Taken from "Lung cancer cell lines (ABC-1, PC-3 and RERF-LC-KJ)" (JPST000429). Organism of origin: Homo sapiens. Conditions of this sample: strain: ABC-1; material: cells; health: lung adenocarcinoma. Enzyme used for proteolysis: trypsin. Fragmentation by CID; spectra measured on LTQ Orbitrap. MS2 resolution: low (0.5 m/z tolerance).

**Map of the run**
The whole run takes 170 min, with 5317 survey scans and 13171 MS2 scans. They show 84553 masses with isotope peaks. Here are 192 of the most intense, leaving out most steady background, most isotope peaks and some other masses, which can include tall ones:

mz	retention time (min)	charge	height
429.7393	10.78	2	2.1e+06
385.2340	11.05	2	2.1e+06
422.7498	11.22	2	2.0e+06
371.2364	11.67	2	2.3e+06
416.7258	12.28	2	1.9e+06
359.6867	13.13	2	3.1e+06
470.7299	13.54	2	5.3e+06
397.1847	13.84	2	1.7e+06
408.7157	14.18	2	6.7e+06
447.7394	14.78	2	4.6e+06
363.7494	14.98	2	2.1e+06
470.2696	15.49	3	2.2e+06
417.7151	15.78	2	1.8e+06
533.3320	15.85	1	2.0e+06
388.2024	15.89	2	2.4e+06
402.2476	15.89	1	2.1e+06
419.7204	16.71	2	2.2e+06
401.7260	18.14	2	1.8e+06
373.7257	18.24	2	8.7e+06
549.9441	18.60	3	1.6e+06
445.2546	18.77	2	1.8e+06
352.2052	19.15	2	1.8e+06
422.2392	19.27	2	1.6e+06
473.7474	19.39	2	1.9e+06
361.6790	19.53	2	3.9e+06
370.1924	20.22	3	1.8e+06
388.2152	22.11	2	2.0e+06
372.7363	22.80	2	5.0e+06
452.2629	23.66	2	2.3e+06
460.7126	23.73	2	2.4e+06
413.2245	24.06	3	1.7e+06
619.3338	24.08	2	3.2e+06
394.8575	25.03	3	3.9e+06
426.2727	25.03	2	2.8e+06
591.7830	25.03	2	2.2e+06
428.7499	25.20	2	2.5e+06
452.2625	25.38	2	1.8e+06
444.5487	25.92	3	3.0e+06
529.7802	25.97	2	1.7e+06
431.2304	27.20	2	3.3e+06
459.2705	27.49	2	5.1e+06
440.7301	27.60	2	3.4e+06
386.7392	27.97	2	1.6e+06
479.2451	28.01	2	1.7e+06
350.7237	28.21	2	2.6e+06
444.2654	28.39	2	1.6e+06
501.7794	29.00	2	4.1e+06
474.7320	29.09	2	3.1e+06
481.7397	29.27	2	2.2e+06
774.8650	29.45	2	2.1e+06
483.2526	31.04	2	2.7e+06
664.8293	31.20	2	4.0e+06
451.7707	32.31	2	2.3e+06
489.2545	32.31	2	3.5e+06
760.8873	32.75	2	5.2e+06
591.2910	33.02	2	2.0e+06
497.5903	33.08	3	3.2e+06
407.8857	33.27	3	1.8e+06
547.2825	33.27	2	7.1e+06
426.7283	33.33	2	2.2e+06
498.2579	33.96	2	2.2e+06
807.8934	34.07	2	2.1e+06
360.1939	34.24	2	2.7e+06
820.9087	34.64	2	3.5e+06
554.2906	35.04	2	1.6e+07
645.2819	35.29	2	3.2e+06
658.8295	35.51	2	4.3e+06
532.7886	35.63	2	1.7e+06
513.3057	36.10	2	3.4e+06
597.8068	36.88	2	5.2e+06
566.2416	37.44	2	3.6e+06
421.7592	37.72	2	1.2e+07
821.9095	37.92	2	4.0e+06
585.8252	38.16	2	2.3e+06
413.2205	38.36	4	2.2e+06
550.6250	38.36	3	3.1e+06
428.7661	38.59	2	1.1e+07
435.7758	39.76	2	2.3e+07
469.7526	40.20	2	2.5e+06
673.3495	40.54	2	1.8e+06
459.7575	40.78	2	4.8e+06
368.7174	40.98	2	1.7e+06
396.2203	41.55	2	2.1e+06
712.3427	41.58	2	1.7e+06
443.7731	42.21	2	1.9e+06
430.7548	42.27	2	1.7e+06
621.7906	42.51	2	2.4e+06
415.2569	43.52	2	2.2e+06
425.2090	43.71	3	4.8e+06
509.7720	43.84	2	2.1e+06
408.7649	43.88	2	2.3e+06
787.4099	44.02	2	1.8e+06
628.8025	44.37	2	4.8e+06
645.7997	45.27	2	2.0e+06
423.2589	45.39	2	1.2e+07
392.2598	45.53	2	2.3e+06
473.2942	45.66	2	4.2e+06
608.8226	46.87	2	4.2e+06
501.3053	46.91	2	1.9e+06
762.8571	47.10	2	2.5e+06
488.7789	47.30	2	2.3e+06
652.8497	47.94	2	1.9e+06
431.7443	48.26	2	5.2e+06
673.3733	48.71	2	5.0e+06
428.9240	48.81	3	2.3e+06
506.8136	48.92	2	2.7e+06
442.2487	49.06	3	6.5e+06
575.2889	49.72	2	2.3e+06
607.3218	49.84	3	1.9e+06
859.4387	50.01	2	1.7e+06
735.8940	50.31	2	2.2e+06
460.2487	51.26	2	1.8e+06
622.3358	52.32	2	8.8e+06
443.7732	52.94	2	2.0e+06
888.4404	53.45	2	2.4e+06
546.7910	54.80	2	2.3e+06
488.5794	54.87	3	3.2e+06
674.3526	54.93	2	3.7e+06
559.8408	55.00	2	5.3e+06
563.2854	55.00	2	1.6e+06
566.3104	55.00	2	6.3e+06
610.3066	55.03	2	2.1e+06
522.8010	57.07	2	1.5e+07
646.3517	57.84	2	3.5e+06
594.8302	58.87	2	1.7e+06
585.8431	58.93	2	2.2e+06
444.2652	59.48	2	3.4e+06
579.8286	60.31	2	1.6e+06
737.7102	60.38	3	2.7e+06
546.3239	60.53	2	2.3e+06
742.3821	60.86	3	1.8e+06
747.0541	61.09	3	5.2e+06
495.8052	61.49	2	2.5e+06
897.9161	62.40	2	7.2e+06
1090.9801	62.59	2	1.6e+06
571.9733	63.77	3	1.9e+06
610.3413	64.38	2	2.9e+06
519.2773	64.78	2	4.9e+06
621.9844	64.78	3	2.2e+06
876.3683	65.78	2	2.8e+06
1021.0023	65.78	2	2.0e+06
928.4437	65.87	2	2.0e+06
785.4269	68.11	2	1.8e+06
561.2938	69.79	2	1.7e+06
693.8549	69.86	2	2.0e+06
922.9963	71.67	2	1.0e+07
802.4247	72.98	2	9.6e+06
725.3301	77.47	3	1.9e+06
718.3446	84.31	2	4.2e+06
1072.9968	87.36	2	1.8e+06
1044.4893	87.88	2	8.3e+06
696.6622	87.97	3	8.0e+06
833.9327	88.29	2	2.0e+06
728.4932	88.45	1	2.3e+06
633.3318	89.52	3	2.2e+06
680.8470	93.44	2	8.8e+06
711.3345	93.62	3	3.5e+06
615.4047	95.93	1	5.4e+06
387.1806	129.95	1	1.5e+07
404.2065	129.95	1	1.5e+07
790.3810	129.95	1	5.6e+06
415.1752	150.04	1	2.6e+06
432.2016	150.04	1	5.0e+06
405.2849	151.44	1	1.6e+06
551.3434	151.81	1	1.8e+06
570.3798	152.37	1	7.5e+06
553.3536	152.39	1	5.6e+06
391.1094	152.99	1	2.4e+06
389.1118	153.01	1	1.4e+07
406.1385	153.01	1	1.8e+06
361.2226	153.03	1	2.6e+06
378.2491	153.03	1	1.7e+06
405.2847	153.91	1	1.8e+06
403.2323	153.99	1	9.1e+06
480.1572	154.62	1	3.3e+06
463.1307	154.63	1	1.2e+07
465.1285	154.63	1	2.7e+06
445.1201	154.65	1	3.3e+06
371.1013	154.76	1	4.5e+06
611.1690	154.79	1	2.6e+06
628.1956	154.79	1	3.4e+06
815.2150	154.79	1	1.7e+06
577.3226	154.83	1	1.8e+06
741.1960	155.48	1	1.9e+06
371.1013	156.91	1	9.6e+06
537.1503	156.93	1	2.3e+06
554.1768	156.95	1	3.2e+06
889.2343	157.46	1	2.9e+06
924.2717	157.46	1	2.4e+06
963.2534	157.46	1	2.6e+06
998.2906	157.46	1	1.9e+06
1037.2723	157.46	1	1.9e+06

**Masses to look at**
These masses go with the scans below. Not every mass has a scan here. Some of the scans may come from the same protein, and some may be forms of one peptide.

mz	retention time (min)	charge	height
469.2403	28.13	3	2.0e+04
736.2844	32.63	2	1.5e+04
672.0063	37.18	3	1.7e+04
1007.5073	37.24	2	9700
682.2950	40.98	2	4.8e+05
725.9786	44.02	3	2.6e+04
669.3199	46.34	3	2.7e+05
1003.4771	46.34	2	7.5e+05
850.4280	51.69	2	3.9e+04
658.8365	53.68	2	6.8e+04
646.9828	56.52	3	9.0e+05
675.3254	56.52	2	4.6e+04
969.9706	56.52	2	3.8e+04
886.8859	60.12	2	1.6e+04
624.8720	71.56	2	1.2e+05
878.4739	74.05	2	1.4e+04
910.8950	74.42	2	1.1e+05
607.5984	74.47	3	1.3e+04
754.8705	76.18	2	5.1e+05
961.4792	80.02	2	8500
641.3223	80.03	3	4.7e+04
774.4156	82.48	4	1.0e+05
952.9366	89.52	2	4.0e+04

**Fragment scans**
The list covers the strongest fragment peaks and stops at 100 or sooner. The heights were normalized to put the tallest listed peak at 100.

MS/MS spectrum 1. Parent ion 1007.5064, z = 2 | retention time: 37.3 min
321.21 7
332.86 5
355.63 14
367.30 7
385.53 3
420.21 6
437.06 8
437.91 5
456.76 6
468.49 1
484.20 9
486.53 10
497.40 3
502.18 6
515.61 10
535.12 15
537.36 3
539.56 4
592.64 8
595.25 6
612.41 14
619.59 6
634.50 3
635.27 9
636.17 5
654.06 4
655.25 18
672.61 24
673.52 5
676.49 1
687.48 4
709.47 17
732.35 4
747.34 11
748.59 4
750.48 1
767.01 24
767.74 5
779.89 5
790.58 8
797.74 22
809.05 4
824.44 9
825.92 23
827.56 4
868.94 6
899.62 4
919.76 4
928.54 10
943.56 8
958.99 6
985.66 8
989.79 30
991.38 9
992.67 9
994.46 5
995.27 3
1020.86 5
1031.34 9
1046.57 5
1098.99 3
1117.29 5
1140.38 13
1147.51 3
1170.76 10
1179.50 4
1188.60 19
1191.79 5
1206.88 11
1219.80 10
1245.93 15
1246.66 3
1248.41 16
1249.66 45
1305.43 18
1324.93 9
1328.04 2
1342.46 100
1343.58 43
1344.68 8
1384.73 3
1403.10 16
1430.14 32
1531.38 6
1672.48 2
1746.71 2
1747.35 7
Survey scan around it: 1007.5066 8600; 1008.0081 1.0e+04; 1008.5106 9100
Marked peaks: 321.21 [y3], 515.61 [y5], 612.41 [y6], 709.47 [y7], 994.46 [y10], 1188.60 [y12], 1245.93 [y13], 1342.46 [y14], 1430.14 [y15], 484.20 [b5], 497.40 [y5-H2O], 748.59 [y8-H2O], 1170.76 [y12-H2O], 1384.73 [b15-H2O], 992.67 [a11], 995.27 [y10 iso1], 1343.58 [y14 iso1]
Leading candidate: VPASETSPGPPPMGPPPPSSK
Confidence: confident, 98%
Source protein: Steroid receptor RNA activator 1 (SRA1, Q9HD15)

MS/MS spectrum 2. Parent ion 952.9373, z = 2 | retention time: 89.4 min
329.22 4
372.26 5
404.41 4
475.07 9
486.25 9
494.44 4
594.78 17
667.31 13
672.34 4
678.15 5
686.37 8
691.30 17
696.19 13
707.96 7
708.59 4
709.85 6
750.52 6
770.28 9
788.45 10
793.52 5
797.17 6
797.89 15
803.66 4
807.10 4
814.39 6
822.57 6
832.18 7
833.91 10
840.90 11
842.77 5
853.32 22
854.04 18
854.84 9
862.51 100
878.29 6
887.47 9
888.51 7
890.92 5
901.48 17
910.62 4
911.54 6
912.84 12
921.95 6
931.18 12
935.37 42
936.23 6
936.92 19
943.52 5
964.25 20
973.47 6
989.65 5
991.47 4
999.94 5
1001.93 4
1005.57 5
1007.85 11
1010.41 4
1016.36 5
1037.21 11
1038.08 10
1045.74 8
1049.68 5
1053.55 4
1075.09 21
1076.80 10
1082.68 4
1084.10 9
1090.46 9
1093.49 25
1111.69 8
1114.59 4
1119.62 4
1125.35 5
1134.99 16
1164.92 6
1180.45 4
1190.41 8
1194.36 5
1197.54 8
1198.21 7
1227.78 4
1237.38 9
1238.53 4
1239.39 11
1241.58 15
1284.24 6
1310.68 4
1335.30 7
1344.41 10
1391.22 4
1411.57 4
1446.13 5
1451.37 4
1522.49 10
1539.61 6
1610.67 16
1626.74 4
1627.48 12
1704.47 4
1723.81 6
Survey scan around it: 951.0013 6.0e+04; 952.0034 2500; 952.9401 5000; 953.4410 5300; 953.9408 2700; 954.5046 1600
Marked peaks: 667.31 [y5], 1197.54 [y10], 1411.57 [y12], 1125.35 [b10], 1539.61 [b13], 1610.67 [b14], 1723.81 [b15], 964.25 [y8-H2O], 1180.45 [y10-NH3], 691.30 [b6-NH3], 1335.30 [b12-H2O], 1522.49 [b13-NH3]
Leading candidate: DTNYTLNTDSLDWALY
Confidence: probable, 90%
Source protein: Complement component 1 Q subcomponent-binding protein, mitochondrial (C1QBP, Q07021)

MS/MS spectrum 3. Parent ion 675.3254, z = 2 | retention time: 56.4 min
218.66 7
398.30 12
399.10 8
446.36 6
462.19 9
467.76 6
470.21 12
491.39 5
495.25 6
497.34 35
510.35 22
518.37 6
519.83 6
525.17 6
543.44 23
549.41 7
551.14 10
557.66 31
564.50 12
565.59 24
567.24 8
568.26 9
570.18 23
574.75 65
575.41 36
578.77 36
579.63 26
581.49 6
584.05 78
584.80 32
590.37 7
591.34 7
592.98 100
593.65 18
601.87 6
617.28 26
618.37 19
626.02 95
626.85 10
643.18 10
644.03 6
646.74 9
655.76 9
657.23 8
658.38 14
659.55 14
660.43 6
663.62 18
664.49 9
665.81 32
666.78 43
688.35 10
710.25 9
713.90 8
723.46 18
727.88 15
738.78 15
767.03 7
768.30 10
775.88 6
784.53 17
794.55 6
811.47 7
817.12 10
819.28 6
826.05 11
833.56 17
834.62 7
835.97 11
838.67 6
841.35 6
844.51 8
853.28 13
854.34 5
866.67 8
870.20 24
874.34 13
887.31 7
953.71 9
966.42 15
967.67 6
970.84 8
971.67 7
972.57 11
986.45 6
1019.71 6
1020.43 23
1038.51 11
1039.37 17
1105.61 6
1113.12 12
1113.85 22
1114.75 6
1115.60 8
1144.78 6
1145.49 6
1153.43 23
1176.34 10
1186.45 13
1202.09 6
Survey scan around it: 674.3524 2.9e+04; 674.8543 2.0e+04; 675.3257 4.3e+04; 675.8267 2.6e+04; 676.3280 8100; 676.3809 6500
Marked peaks: 853.28 [y7], 491.39 [y8(2+)], 1038.51 [y9], 519.83 [y9(2+)], 1153.43 [y10], 626.02 [y11(2+)], 497.34 [b5], 723.46 [b7], 966.42 [b9], 557.66 [b10(2+)], 592.98 [b11(2+)], 495.25 [y4-H2O], 666.78 [parent-H2O(2+)], 854.34 [y7 iso1]
Leading candidate: VPDGKPENEFAF
Confidence: confident, 99%
Source protein: Inorganic pyrophosphatase (PPA1, Q15181)

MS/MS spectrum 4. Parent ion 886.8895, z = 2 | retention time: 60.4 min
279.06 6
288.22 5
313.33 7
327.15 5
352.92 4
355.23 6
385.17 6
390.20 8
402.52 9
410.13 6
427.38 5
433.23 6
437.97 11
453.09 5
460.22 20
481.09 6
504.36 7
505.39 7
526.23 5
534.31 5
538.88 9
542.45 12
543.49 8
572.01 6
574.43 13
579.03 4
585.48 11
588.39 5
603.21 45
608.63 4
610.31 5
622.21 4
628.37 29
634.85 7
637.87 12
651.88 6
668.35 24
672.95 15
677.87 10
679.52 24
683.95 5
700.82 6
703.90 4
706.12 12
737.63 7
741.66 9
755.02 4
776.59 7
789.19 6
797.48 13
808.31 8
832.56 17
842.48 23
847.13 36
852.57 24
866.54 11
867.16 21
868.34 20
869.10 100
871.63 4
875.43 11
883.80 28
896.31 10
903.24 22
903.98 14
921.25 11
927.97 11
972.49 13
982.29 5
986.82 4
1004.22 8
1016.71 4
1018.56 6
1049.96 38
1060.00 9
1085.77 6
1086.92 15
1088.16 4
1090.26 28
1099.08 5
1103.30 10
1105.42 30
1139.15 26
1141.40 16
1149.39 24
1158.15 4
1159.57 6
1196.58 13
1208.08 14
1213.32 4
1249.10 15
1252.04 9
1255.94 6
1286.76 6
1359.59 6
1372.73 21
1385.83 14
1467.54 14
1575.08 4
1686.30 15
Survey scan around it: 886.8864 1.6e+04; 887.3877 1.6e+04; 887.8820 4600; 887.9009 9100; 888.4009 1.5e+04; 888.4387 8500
Marked peaks: 869.10 [y7], 1103.30 [y9], 1359.59 [y11], 542.45 [b5], 1018.56 [b9], 1149.39 [b10], 279.06 [y2-NH3]
Leading candidate: DNLAQQSFNMEQANY
Confidence: unlikely, 25%
Source protein: Charged multivesicular body protein 5 (CHMP5, Q9NZZ3), if the peptide is right

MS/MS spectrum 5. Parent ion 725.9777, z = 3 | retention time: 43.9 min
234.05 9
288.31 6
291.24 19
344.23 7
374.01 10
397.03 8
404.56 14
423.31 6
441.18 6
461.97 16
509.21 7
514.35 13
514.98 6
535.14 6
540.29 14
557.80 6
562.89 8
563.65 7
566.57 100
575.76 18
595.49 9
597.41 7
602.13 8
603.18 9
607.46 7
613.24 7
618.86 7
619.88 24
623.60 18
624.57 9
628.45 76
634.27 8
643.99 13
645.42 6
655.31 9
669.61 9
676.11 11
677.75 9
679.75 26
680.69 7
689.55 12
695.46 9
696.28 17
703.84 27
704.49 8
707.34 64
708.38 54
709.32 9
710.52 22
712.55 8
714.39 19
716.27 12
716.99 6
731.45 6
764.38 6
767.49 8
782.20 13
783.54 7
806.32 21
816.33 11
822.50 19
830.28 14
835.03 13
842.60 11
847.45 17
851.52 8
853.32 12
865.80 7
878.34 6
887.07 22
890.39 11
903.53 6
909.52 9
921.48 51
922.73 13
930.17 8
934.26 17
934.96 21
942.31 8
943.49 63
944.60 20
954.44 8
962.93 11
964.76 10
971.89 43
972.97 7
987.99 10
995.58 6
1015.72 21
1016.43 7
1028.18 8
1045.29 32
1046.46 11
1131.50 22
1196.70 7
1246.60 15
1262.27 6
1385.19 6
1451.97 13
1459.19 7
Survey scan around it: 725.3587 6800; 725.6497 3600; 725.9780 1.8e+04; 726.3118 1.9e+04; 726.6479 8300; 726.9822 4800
Marked peaks: 234.05 [y2], 291.24 [y3], 707.34 [y6], 806.32 [y7], 921.48 [y8], 1131.50 [y10], 566.57 [y10(2+)], 1246.60 [y11], 816.33 [b7], 930.17 [b8], 1045.29 [b9], 628.45 [b11(2+)], 822.50 [b14(2+)], 887.07 [b15(2+)], 943.49 [b16(2+)], 971.89 [b17(2+)], 1015.72 [b18(2+)], 903.53 [y8-H2O], 1016.43 [y9-H2O], 514.35 [b9-H2O(2+)], 562.89 [b10-H2O(2+)], 962.93 [b17-H2O(2+)], 1046.46 [b9 iso1]
Leading candidate: HTGC[+71.0371]C[+71.0371]GDNDPIDVC[+71.0371]EIGSK
Confidence: probable, 90%
Source protein: Inorganic pyrophosphatase (PPA1, Q15181)

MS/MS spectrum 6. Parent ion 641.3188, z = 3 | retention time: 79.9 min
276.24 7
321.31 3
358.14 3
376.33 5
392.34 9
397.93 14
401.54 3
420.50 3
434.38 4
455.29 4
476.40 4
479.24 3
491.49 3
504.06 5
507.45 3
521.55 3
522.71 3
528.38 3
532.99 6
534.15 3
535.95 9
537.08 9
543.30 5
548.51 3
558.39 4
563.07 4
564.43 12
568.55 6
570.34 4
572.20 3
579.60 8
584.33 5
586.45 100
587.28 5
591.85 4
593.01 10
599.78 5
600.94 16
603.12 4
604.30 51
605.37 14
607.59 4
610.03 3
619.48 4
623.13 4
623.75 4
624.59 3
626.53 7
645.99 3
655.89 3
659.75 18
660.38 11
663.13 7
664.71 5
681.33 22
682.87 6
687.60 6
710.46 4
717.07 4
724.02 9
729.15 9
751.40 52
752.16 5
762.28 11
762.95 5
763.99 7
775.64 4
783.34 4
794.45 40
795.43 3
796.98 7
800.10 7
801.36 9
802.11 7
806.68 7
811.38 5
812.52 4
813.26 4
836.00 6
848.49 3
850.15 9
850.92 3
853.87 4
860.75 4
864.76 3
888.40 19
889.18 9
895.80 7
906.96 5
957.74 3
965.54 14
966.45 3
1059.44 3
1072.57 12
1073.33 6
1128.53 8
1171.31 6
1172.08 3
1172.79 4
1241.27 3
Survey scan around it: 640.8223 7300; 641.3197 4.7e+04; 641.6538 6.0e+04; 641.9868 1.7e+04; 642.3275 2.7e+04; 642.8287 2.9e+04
Marked peaks: 392.34 [y3], 604.30 [y5], 751.40 [y6], 965.54 [y8], 1128.53 [y9], 358.14 [b3], 455.29 [b4], 681.33 [b6], 794.45 [b7], 397.93 [b7(2+)], 479.24 [b8(2+)], 1072.57 [b9], 586.45 [b10(2+)], 659.75 [b11(2+)], 801.36 [b14(2+)], 888.40 [b15(2+)], 605.37 [y5 iso1], 795.43 [b7 iso1], 966.45 [y8 iso1]
Leading candidate: HGYPLIIYDVFPDAC[+71.0371]K
Confidence: probable, 90%
Source protein: 3-hydroxyisobutyrate dehydrogenase, mitochondrial (HIBADH, P31937)

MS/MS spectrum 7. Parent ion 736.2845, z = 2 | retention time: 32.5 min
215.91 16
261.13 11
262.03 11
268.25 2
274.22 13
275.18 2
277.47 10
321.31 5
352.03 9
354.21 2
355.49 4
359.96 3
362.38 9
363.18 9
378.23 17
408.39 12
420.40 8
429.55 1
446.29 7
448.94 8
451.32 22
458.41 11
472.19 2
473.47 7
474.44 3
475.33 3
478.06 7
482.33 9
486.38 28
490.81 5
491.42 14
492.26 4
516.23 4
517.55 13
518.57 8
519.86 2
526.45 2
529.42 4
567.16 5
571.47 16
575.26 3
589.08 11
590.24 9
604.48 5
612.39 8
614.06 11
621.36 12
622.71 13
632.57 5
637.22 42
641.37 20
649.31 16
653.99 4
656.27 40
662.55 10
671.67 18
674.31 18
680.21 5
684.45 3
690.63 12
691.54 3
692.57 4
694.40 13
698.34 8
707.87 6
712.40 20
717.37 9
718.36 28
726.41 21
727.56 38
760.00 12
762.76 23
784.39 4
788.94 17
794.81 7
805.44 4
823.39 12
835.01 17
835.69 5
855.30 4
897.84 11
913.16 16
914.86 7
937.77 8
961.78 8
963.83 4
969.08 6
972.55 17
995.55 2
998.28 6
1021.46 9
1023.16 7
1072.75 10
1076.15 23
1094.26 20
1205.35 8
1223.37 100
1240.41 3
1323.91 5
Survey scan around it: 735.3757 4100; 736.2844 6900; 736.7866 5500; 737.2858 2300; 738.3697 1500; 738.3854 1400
Marked peaks: 378.23 [y3], 649.31 [y6], 1021.46 [y10], 451.32 [b3], 637.22 [b5], 694.40 [b6], 823.39 [b7], 1094.26 [b10], 1223.37 [b11], 1205.35 [b11-H2O], 727.56 [parent-H2O(2+)]
Leading candidate: FEC[+71.0371]GEGEEAAETE
Confidence: probable, 90%
Source protein: Elongation factor Ts, mitochondrial (TSFM, P43897)

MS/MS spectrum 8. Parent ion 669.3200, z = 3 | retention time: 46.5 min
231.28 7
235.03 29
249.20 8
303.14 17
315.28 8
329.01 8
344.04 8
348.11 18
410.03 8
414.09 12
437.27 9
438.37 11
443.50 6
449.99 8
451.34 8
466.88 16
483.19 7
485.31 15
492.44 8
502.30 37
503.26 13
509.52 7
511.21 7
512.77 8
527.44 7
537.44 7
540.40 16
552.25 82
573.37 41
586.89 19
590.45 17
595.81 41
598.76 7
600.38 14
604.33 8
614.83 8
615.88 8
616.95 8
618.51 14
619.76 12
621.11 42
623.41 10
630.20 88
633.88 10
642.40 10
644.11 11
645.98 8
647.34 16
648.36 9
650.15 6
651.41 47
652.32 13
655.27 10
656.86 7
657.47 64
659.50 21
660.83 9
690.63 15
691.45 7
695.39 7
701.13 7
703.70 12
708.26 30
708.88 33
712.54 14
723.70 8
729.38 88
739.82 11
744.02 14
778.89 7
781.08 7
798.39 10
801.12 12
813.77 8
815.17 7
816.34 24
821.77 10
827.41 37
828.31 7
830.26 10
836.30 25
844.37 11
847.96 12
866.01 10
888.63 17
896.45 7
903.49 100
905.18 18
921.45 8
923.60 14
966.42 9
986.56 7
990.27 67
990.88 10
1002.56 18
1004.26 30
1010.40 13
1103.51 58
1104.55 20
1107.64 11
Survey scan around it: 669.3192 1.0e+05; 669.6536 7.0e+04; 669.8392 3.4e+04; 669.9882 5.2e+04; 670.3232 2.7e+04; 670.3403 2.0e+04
Marked peaks: 729.38 [y7], 816.34 [y8], 903.49 [y9], 1002.56 [y10], 744.02 [y15(2+)], 1103.51 [b10], 552.25 [b10(2+)], 595.81 [b11(2+)], 781.08 [b15(2+)], 798.39 [y8-H2O], 586.89 [b11-H2O(2+)], 921.45 [b18-H2O(2+)], 249.20 [a2], 630.20 [b12-H2O(2+) or b6-H2O], 1104.55 [b10 iso1]
Leading candidate: EFQDAGEQVVSSPADVAEK
Confidence: probable, 90%
Source protein: 3-hydroxyisobutyrate dehydrogenase, mitochondrial (HIBADH, P31937)

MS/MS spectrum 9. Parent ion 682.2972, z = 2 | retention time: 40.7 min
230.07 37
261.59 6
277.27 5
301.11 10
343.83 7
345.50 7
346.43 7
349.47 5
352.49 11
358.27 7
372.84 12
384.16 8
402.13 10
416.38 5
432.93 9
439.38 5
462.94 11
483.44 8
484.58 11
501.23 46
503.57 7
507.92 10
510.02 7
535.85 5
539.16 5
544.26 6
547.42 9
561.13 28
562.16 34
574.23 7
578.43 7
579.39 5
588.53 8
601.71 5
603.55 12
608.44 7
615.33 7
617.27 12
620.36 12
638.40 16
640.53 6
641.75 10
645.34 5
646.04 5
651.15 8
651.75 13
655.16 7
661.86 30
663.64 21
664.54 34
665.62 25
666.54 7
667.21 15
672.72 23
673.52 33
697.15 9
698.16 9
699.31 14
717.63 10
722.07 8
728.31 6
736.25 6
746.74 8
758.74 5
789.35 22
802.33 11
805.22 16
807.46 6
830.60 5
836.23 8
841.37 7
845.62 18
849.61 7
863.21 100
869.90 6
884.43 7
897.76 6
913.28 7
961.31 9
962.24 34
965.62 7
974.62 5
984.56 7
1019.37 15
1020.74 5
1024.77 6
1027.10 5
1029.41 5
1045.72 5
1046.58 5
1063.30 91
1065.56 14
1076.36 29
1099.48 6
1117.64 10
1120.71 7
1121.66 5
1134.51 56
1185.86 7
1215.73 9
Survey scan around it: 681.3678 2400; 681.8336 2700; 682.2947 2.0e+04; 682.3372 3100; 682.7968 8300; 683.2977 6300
Marked peaks: 962.24 [y8], 1063.30 [y9], 1134.51 [y10], 230.07 [b2], 301.11 [b3], 402.13 [b4], 1019.37 [b9], 1076.36 [b10], 501.23 [y4-H2O], 384.16 [b4-H2O]
Leading candidate: DNATC[+71.0371]DGPC[+71.0371]GLR
Confidence: probable, 90%
Source protein: Acrosin (ACR, P10323)

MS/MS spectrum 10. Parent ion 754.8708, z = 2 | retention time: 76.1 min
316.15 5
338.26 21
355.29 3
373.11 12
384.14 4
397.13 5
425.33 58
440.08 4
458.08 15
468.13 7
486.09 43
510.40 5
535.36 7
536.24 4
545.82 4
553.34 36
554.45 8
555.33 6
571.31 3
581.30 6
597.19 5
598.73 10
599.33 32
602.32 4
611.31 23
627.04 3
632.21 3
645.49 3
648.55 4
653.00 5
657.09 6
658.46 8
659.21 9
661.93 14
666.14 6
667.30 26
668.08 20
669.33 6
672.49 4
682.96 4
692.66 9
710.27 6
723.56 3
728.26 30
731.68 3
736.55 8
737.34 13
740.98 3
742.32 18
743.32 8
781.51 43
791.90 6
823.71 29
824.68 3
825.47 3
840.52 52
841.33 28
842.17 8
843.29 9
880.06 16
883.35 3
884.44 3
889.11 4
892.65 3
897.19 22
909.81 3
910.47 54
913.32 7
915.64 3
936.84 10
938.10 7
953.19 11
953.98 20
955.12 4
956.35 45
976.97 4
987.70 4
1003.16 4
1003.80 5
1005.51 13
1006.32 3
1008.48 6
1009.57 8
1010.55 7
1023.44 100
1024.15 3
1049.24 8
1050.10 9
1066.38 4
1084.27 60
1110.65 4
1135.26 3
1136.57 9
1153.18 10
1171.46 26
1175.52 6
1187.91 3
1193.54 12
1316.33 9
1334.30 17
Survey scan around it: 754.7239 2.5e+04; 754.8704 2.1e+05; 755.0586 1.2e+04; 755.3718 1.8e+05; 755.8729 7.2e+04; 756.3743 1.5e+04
Marked peaks: 338.26 [y2], 425.33 [y3], 553.34 [y4], 666.14 [y5], 781.51 [y6], 910.47 [y7], 1023.44 [y8], 1136.57 [y9], 1193.54 [y10], 661.93 [y11(2+)], 316.15 [b3], 373.11 [b4], 486.09 [b5], 599.33 [b6], 728.26 [b7], 843.29 [b8], 956.35 [b9], 1084.27 [b10], 1171.46 [b11], 1334.30 [b12], 1005.51 [y8-H2O], 1175.52 [y10-H2O], 468.13 [b5-H2O], 581.30 [b6-H2O], 710.27 [b7-H2O], 1066.38 [b10-H2O], 458.08 [a5], 554.45 [y4 iso1]
Leading candidate: DAEGILEDLQSYR
Confidence: confident, 99%
Source protein: CYFIP-related Rac1 interactor B (CYRIB, Q9NUQ9)

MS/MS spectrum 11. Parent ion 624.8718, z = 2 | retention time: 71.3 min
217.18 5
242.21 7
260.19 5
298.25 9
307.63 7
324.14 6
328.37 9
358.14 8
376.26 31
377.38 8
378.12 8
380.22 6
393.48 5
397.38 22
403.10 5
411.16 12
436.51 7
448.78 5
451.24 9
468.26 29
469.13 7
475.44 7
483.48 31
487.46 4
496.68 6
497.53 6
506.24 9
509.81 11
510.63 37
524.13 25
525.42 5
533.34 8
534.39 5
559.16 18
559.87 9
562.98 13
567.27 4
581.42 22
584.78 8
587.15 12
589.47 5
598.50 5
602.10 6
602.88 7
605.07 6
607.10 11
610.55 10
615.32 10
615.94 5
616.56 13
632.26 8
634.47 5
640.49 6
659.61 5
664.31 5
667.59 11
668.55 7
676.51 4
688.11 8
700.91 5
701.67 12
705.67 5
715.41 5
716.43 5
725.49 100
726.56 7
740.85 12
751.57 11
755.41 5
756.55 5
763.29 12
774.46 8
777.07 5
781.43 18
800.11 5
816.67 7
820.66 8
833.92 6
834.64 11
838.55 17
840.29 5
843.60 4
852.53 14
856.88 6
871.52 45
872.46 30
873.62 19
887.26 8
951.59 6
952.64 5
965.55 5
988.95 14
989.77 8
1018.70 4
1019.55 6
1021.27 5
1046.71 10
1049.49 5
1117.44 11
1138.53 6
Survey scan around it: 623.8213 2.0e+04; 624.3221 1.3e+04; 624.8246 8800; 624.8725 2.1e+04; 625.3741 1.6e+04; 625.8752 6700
Marked peaks: 260.19 [y2], 397.38 [y3], 468.26 [y4], 725.49 [y7], 838.55 [y8], 951.59 [y9], 298.25 [b3], 411.16 [b4], 781.43 [b8], 852.53 [b9], 242.21 [y2-H2O], 380.22 [y3-NH3], 451.24 [y4-NH3], 1046.71 [y10-H2O], 506.24 [b5-H2O], 834.64 [b9-H2O], 524.13 [b5 or y10-H2O(2+)], 581.42 [y5 or b6], 469.13 [y4 iso1], 726.56 [y7 iso1]
Leading candidate: SPILLGSLAHQI
Confidence: confident, 99%
Source protein: 3-hydroxyisobutyrate dehydrogenase, mitochondrial (HIBADH, P31937)

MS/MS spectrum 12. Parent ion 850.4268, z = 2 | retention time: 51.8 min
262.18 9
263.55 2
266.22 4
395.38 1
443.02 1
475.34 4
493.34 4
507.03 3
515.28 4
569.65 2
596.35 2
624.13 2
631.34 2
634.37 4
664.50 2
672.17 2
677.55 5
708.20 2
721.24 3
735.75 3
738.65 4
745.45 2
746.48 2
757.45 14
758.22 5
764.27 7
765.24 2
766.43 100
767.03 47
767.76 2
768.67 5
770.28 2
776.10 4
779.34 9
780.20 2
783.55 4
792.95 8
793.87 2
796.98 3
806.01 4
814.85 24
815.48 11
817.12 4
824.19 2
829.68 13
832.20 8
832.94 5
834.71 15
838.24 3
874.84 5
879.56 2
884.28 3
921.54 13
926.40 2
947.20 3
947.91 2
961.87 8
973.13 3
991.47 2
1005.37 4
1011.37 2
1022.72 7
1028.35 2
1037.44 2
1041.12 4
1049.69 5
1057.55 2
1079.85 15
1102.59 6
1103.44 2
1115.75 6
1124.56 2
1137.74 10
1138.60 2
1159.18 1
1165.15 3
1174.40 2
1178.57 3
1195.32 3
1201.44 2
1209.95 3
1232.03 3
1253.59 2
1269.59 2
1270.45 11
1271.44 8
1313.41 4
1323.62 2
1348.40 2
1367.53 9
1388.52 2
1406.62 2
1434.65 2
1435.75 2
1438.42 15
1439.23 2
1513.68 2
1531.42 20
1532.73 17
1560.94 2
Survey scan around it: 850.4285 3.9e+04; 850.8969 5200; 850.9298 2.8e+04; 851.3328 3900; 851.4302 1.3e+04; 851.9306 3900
Marked peaks: 262.18 [y2], 634.37 [y6], 921.54 [y8], 1137.74 [y10], 1434.65 [y13], 766.43 [y14(2+)], 814.85 [y15(2+)], 266.22 [b3], 779.34 [b8], 1323.62 [b13], 1438.42 [b14], 757.45 [y14-H2O(2+)], 780.20 [b8 iso1], 1138.60 [y10 iso1], 1435.75 [y13 iso1], 1439.23 [b14 iso1]
Leading candidate: APPPSLTDC[+71.0371]IGTVDSR
Confidence: probable, 90%
Source protein: Charged multivesicular body protein 5 (CHMP5, Q9NZZ3)

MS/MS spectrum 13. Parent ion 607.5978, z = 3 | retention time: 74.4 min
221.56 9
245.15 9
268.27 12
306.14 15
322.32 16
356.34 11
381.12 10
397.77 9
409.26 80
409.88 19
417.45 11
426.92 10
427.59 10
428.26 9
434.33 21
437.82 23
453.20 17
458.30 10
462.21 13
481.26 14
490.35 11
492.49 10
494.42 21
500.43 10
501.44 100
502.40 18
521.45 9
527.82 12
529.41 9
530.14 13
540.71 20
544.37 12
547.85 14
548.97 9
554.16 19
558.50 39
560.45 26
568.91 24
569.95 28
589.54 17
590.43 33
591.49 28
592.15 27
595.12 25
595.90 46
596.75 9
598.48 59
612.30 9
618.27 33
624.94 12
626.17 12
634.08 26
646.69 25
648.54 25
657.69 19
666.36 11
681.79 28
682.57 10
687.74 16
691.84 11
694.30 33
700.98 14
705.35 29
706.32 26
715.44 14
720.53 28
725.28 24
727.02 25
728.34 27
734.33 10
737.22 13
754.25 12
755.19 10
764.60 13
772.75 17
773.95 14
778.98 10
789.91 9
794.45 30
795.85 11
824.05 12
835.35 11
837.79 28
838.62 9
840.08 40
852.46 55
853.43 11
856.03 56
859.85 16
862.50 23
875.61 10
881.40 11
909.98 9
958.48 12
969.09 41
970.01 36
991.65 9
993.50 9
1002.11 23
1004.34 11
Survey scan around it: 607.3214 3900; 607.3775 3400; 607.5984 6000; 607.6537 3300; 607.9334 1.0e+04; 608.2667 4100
Marked peaks: 490.35 [y4], 618.27 [y5], 705.35 [y6], 852.46 [y7], 426.92 [y7(2+)], 547.85 [y9(2+)], 728.34 [y12(2+)], 481.26 [b4], 612.30 [b5], 856.03 [b7], 969.09 [b8], 558.50 [b9(2+)], 666.36 [b11(2+)], 837.79 [b14(2+)], 853.43 [y7 iso1]
Leading candidate: YMADMDELFSQVDEK
Confidence: confident, 99%
Source protein: E3 ubiquitin-protein ligase CHIP (STUB1, Q9UNE7)

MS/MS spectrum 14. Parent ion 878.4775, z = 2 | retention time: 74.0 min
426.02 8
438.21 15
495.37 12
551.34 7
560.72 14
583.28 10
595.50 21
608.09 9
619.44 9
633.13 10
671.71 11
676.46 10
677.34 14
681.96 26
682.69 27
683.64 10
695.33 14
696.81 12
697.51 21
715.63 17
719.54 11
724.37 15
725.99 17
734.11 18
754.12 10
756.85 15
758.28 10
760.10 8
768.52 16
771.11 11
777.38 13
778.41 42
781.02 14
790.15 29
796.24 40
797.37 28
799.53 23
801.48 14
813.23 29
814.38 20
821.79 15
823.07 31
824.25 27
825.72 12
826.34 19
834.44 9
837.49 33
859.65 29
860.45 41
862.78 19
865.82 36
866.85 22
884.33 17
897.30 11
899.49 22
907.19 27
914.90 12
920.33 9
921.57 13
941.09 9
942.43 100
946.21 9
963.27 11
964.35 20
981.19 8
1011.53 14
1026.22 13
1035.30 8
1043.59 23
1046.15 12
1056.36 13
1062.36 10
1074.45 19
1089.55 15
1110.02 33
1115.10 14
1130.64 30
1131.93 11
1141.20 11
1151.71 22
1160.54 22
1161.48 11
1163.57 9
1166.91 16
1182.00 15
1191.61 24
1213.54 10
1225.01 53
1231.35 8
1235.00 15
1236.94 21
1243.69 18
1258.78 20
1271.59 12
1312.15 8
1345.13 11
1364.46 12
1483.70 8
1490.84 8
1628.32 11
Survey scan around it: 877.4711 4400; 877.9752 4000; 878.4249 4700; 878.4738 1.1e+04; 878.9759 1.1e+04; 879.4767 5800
Marked peaks: 595.50 [y5], 942.43 [y8], 1043.59 [y9], 1130.64 [y10], 1074.45 [b11], 1258.78 [b13]
Leading candidate: GLLGALTSTPYSPTQHL
Confidence: confident, 99%
Source protein: CYFIP-related Rac1 interactor B (CYRIB, Q9NUQ9)

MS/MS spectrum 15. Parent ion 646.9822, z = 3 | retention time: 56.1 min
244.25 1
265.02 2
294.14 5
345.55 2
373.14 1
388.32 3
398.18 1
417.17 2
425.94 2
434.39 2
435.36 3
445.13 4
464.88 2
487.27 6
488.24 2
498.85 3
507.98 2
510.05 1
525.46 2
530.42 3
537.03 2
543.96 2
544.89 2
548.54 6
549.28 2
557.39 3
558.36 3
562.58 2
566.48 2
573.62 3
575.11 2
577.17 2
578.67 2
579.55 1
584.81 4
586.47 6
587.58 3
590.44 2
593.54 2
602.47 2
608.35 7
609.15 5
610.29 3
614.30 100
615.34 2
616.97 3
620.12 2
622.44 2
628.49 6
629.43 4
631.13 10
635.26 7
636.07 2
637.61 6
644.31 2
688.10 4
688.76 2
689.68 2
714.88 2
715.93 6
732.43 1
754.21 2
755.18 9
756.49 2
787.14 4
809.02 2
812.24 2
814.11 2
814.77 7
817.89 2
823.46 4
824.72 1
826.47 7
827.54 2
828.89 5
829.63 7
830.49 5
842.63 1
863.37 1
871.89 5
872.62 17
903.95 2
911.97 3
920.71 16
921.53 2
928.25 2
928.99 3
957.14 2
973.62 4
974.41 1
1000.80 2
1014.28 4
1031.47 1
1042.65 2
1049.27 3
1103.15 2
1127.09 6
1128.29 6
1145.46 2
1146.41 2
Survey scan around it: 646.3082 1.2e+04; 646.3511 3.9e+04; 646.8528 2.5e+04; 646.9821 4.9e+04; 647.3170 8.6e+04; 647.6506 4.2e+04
Marked peaks: 608.35 [y5], 755.18 [y6], 826.47 [y7], 973.62 [y8], 487.27 [y8(2+)], 871.89 [y15(2+)], 920.71 [y16(2+)], 614.30 [y16(3+)], 557.39 [b10(2+)], 823.46 [b15(2+)], 827.54 [y7 iso1]
Leading candidate: VPDGKPENEFAFNAEFK
Confidence: confident, 99%
Source protein: Inorganic pyrophosphatase (PPA1, Q15181)

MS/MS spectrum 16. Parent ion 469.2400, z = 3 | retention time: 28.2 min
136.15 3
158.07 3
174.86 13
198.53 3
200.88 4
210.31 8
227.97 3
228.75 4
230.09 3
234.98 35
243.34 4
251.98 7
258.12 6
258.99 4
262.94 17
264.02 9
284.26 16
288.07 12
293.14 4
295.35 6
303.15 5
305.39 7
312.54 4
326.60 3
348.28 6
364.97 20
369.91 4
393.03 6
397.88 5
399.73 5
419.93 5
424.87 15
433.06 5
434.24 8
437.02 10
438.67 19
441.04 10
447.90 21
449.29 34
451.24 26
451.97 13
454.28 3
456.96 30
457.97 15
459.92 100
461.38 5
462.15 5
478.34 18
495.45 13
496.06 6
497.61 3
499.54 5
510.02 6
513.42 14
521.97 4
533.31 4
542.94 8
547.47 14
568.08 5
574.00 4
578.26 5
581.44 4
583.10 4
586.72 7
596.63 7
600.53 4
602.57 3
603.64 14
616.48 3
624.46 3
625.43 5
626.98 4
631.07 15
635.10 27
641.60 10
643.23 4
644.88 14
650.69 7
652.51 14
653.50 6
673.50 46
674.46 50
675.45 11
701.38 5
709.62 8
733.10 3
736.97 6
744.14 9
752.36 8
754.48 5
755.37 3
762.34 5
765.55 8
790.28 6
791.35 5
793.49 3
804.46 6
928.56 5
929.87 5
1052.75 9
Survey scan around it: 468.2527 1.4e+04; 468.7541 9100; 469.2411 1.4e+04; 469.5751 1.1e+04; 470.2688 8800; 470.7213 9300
Marked peaks: 284.26 [y2], 513.42 [y4], 641.60 [y5], 754.48 [y6], 928.56 [y7], 635.10 [y10(2+)], 478.34 [b4], 652.51 [b5], 765.55 [b6], 495.45 [b8-H2O(2+) or y4-H2O], 653.50 [b5 iso1]
Leading candidate: HNIIC[+71.0371]LQNDHK
Confidence: probable, 90%
Source protein: 26S proteasome non-ATPase regulatory subunit 9 (PSMD9, O00233)

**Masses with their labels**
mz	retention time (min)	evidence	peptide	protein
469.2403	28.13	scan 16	HNIIC[+71.0371]LQNDHK	PSMD9
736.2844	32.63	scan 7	FEC[+71.0371]GEGEEAAETE	TSFM
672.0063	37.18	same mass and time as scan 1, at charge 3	VPASETSPGPPPMGPPPPSSK	SRA1
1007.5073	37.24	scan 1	VPASETSPGPPPMGPPPPSSK	SRA1
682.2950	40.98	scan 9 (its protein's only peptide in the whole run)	DNATC[+71.0371]DGPC[+71.0371]GLR	ACR (rests on one peptide)
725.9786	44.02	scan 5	HTGC[+71.0371]C[+71.0371]GDNDPIDVC[+71.0371]EIGSK	PPA1
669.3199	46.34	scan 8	EFQDAGEQVVSSPADVAEK	HIBADH
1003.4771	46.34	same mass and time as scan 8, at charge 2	EFQDAGEQVVSSPADVAEK	HIBADH
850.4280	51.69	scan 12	APPPSLTDC[+71.0371]IGTVDSR	CHMP5
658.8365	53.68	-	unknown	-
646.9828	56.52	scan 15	VPDGKPENEFAFNAEFK	PPA1
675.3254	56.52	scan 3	VPDGKPENEFAF	PPA1
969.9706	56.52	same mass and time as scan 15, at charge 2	VPDGKPENEFAFNAEFK	PPA1
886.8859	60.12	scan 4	DNLAQQSFNMEQANY (only a guess)	CHMP5, if the peptide is right
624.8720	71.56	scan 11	SPILLGSLAHQI	HIBADH
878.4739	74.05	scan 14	GLLGALTSTPYSPTQHL	CYRIB
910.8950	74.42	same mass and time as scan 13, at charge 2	YMADMDELFSQVDEK	STUB1
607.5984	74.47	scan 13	YMADMDELFSQVDEK	STUB1
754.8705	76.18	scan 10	DAEGILEDLQSYR	CYRIB
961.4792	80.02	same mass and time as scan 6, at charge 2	HGYPLIIYDVFPDAC[+71.0371]K	HIBADH
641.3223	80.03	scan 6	HGYPLIIYDVFPDAC[+71.0371]K	HIBADH
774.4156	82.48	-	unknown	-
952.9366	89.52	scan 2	DTNYTLNTDSLDWALY	C1QBP

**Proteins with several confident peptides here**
- Scans 3, 5 and 15: 3 peptides of Inorganic pyrophosphatase (PPA1, Q15181). These scans cover residues 110-128 and 195-211 of its 289 residues.
- Scans 6, 8 and 11: 3 peptides of 3-hydroxyisobutyrate dehydrogenase, mitochondrial (HIBADH, P31937). These scans cover residues 61-95 and 298-309 of its 336 residues.
- Scans 10 and 14: 2 peptides of CYFIP-related Rac1 interactor B (CYRIB, Q9NUQ9). These scans cover residues 45-57 and 106-122 of its 324 residues.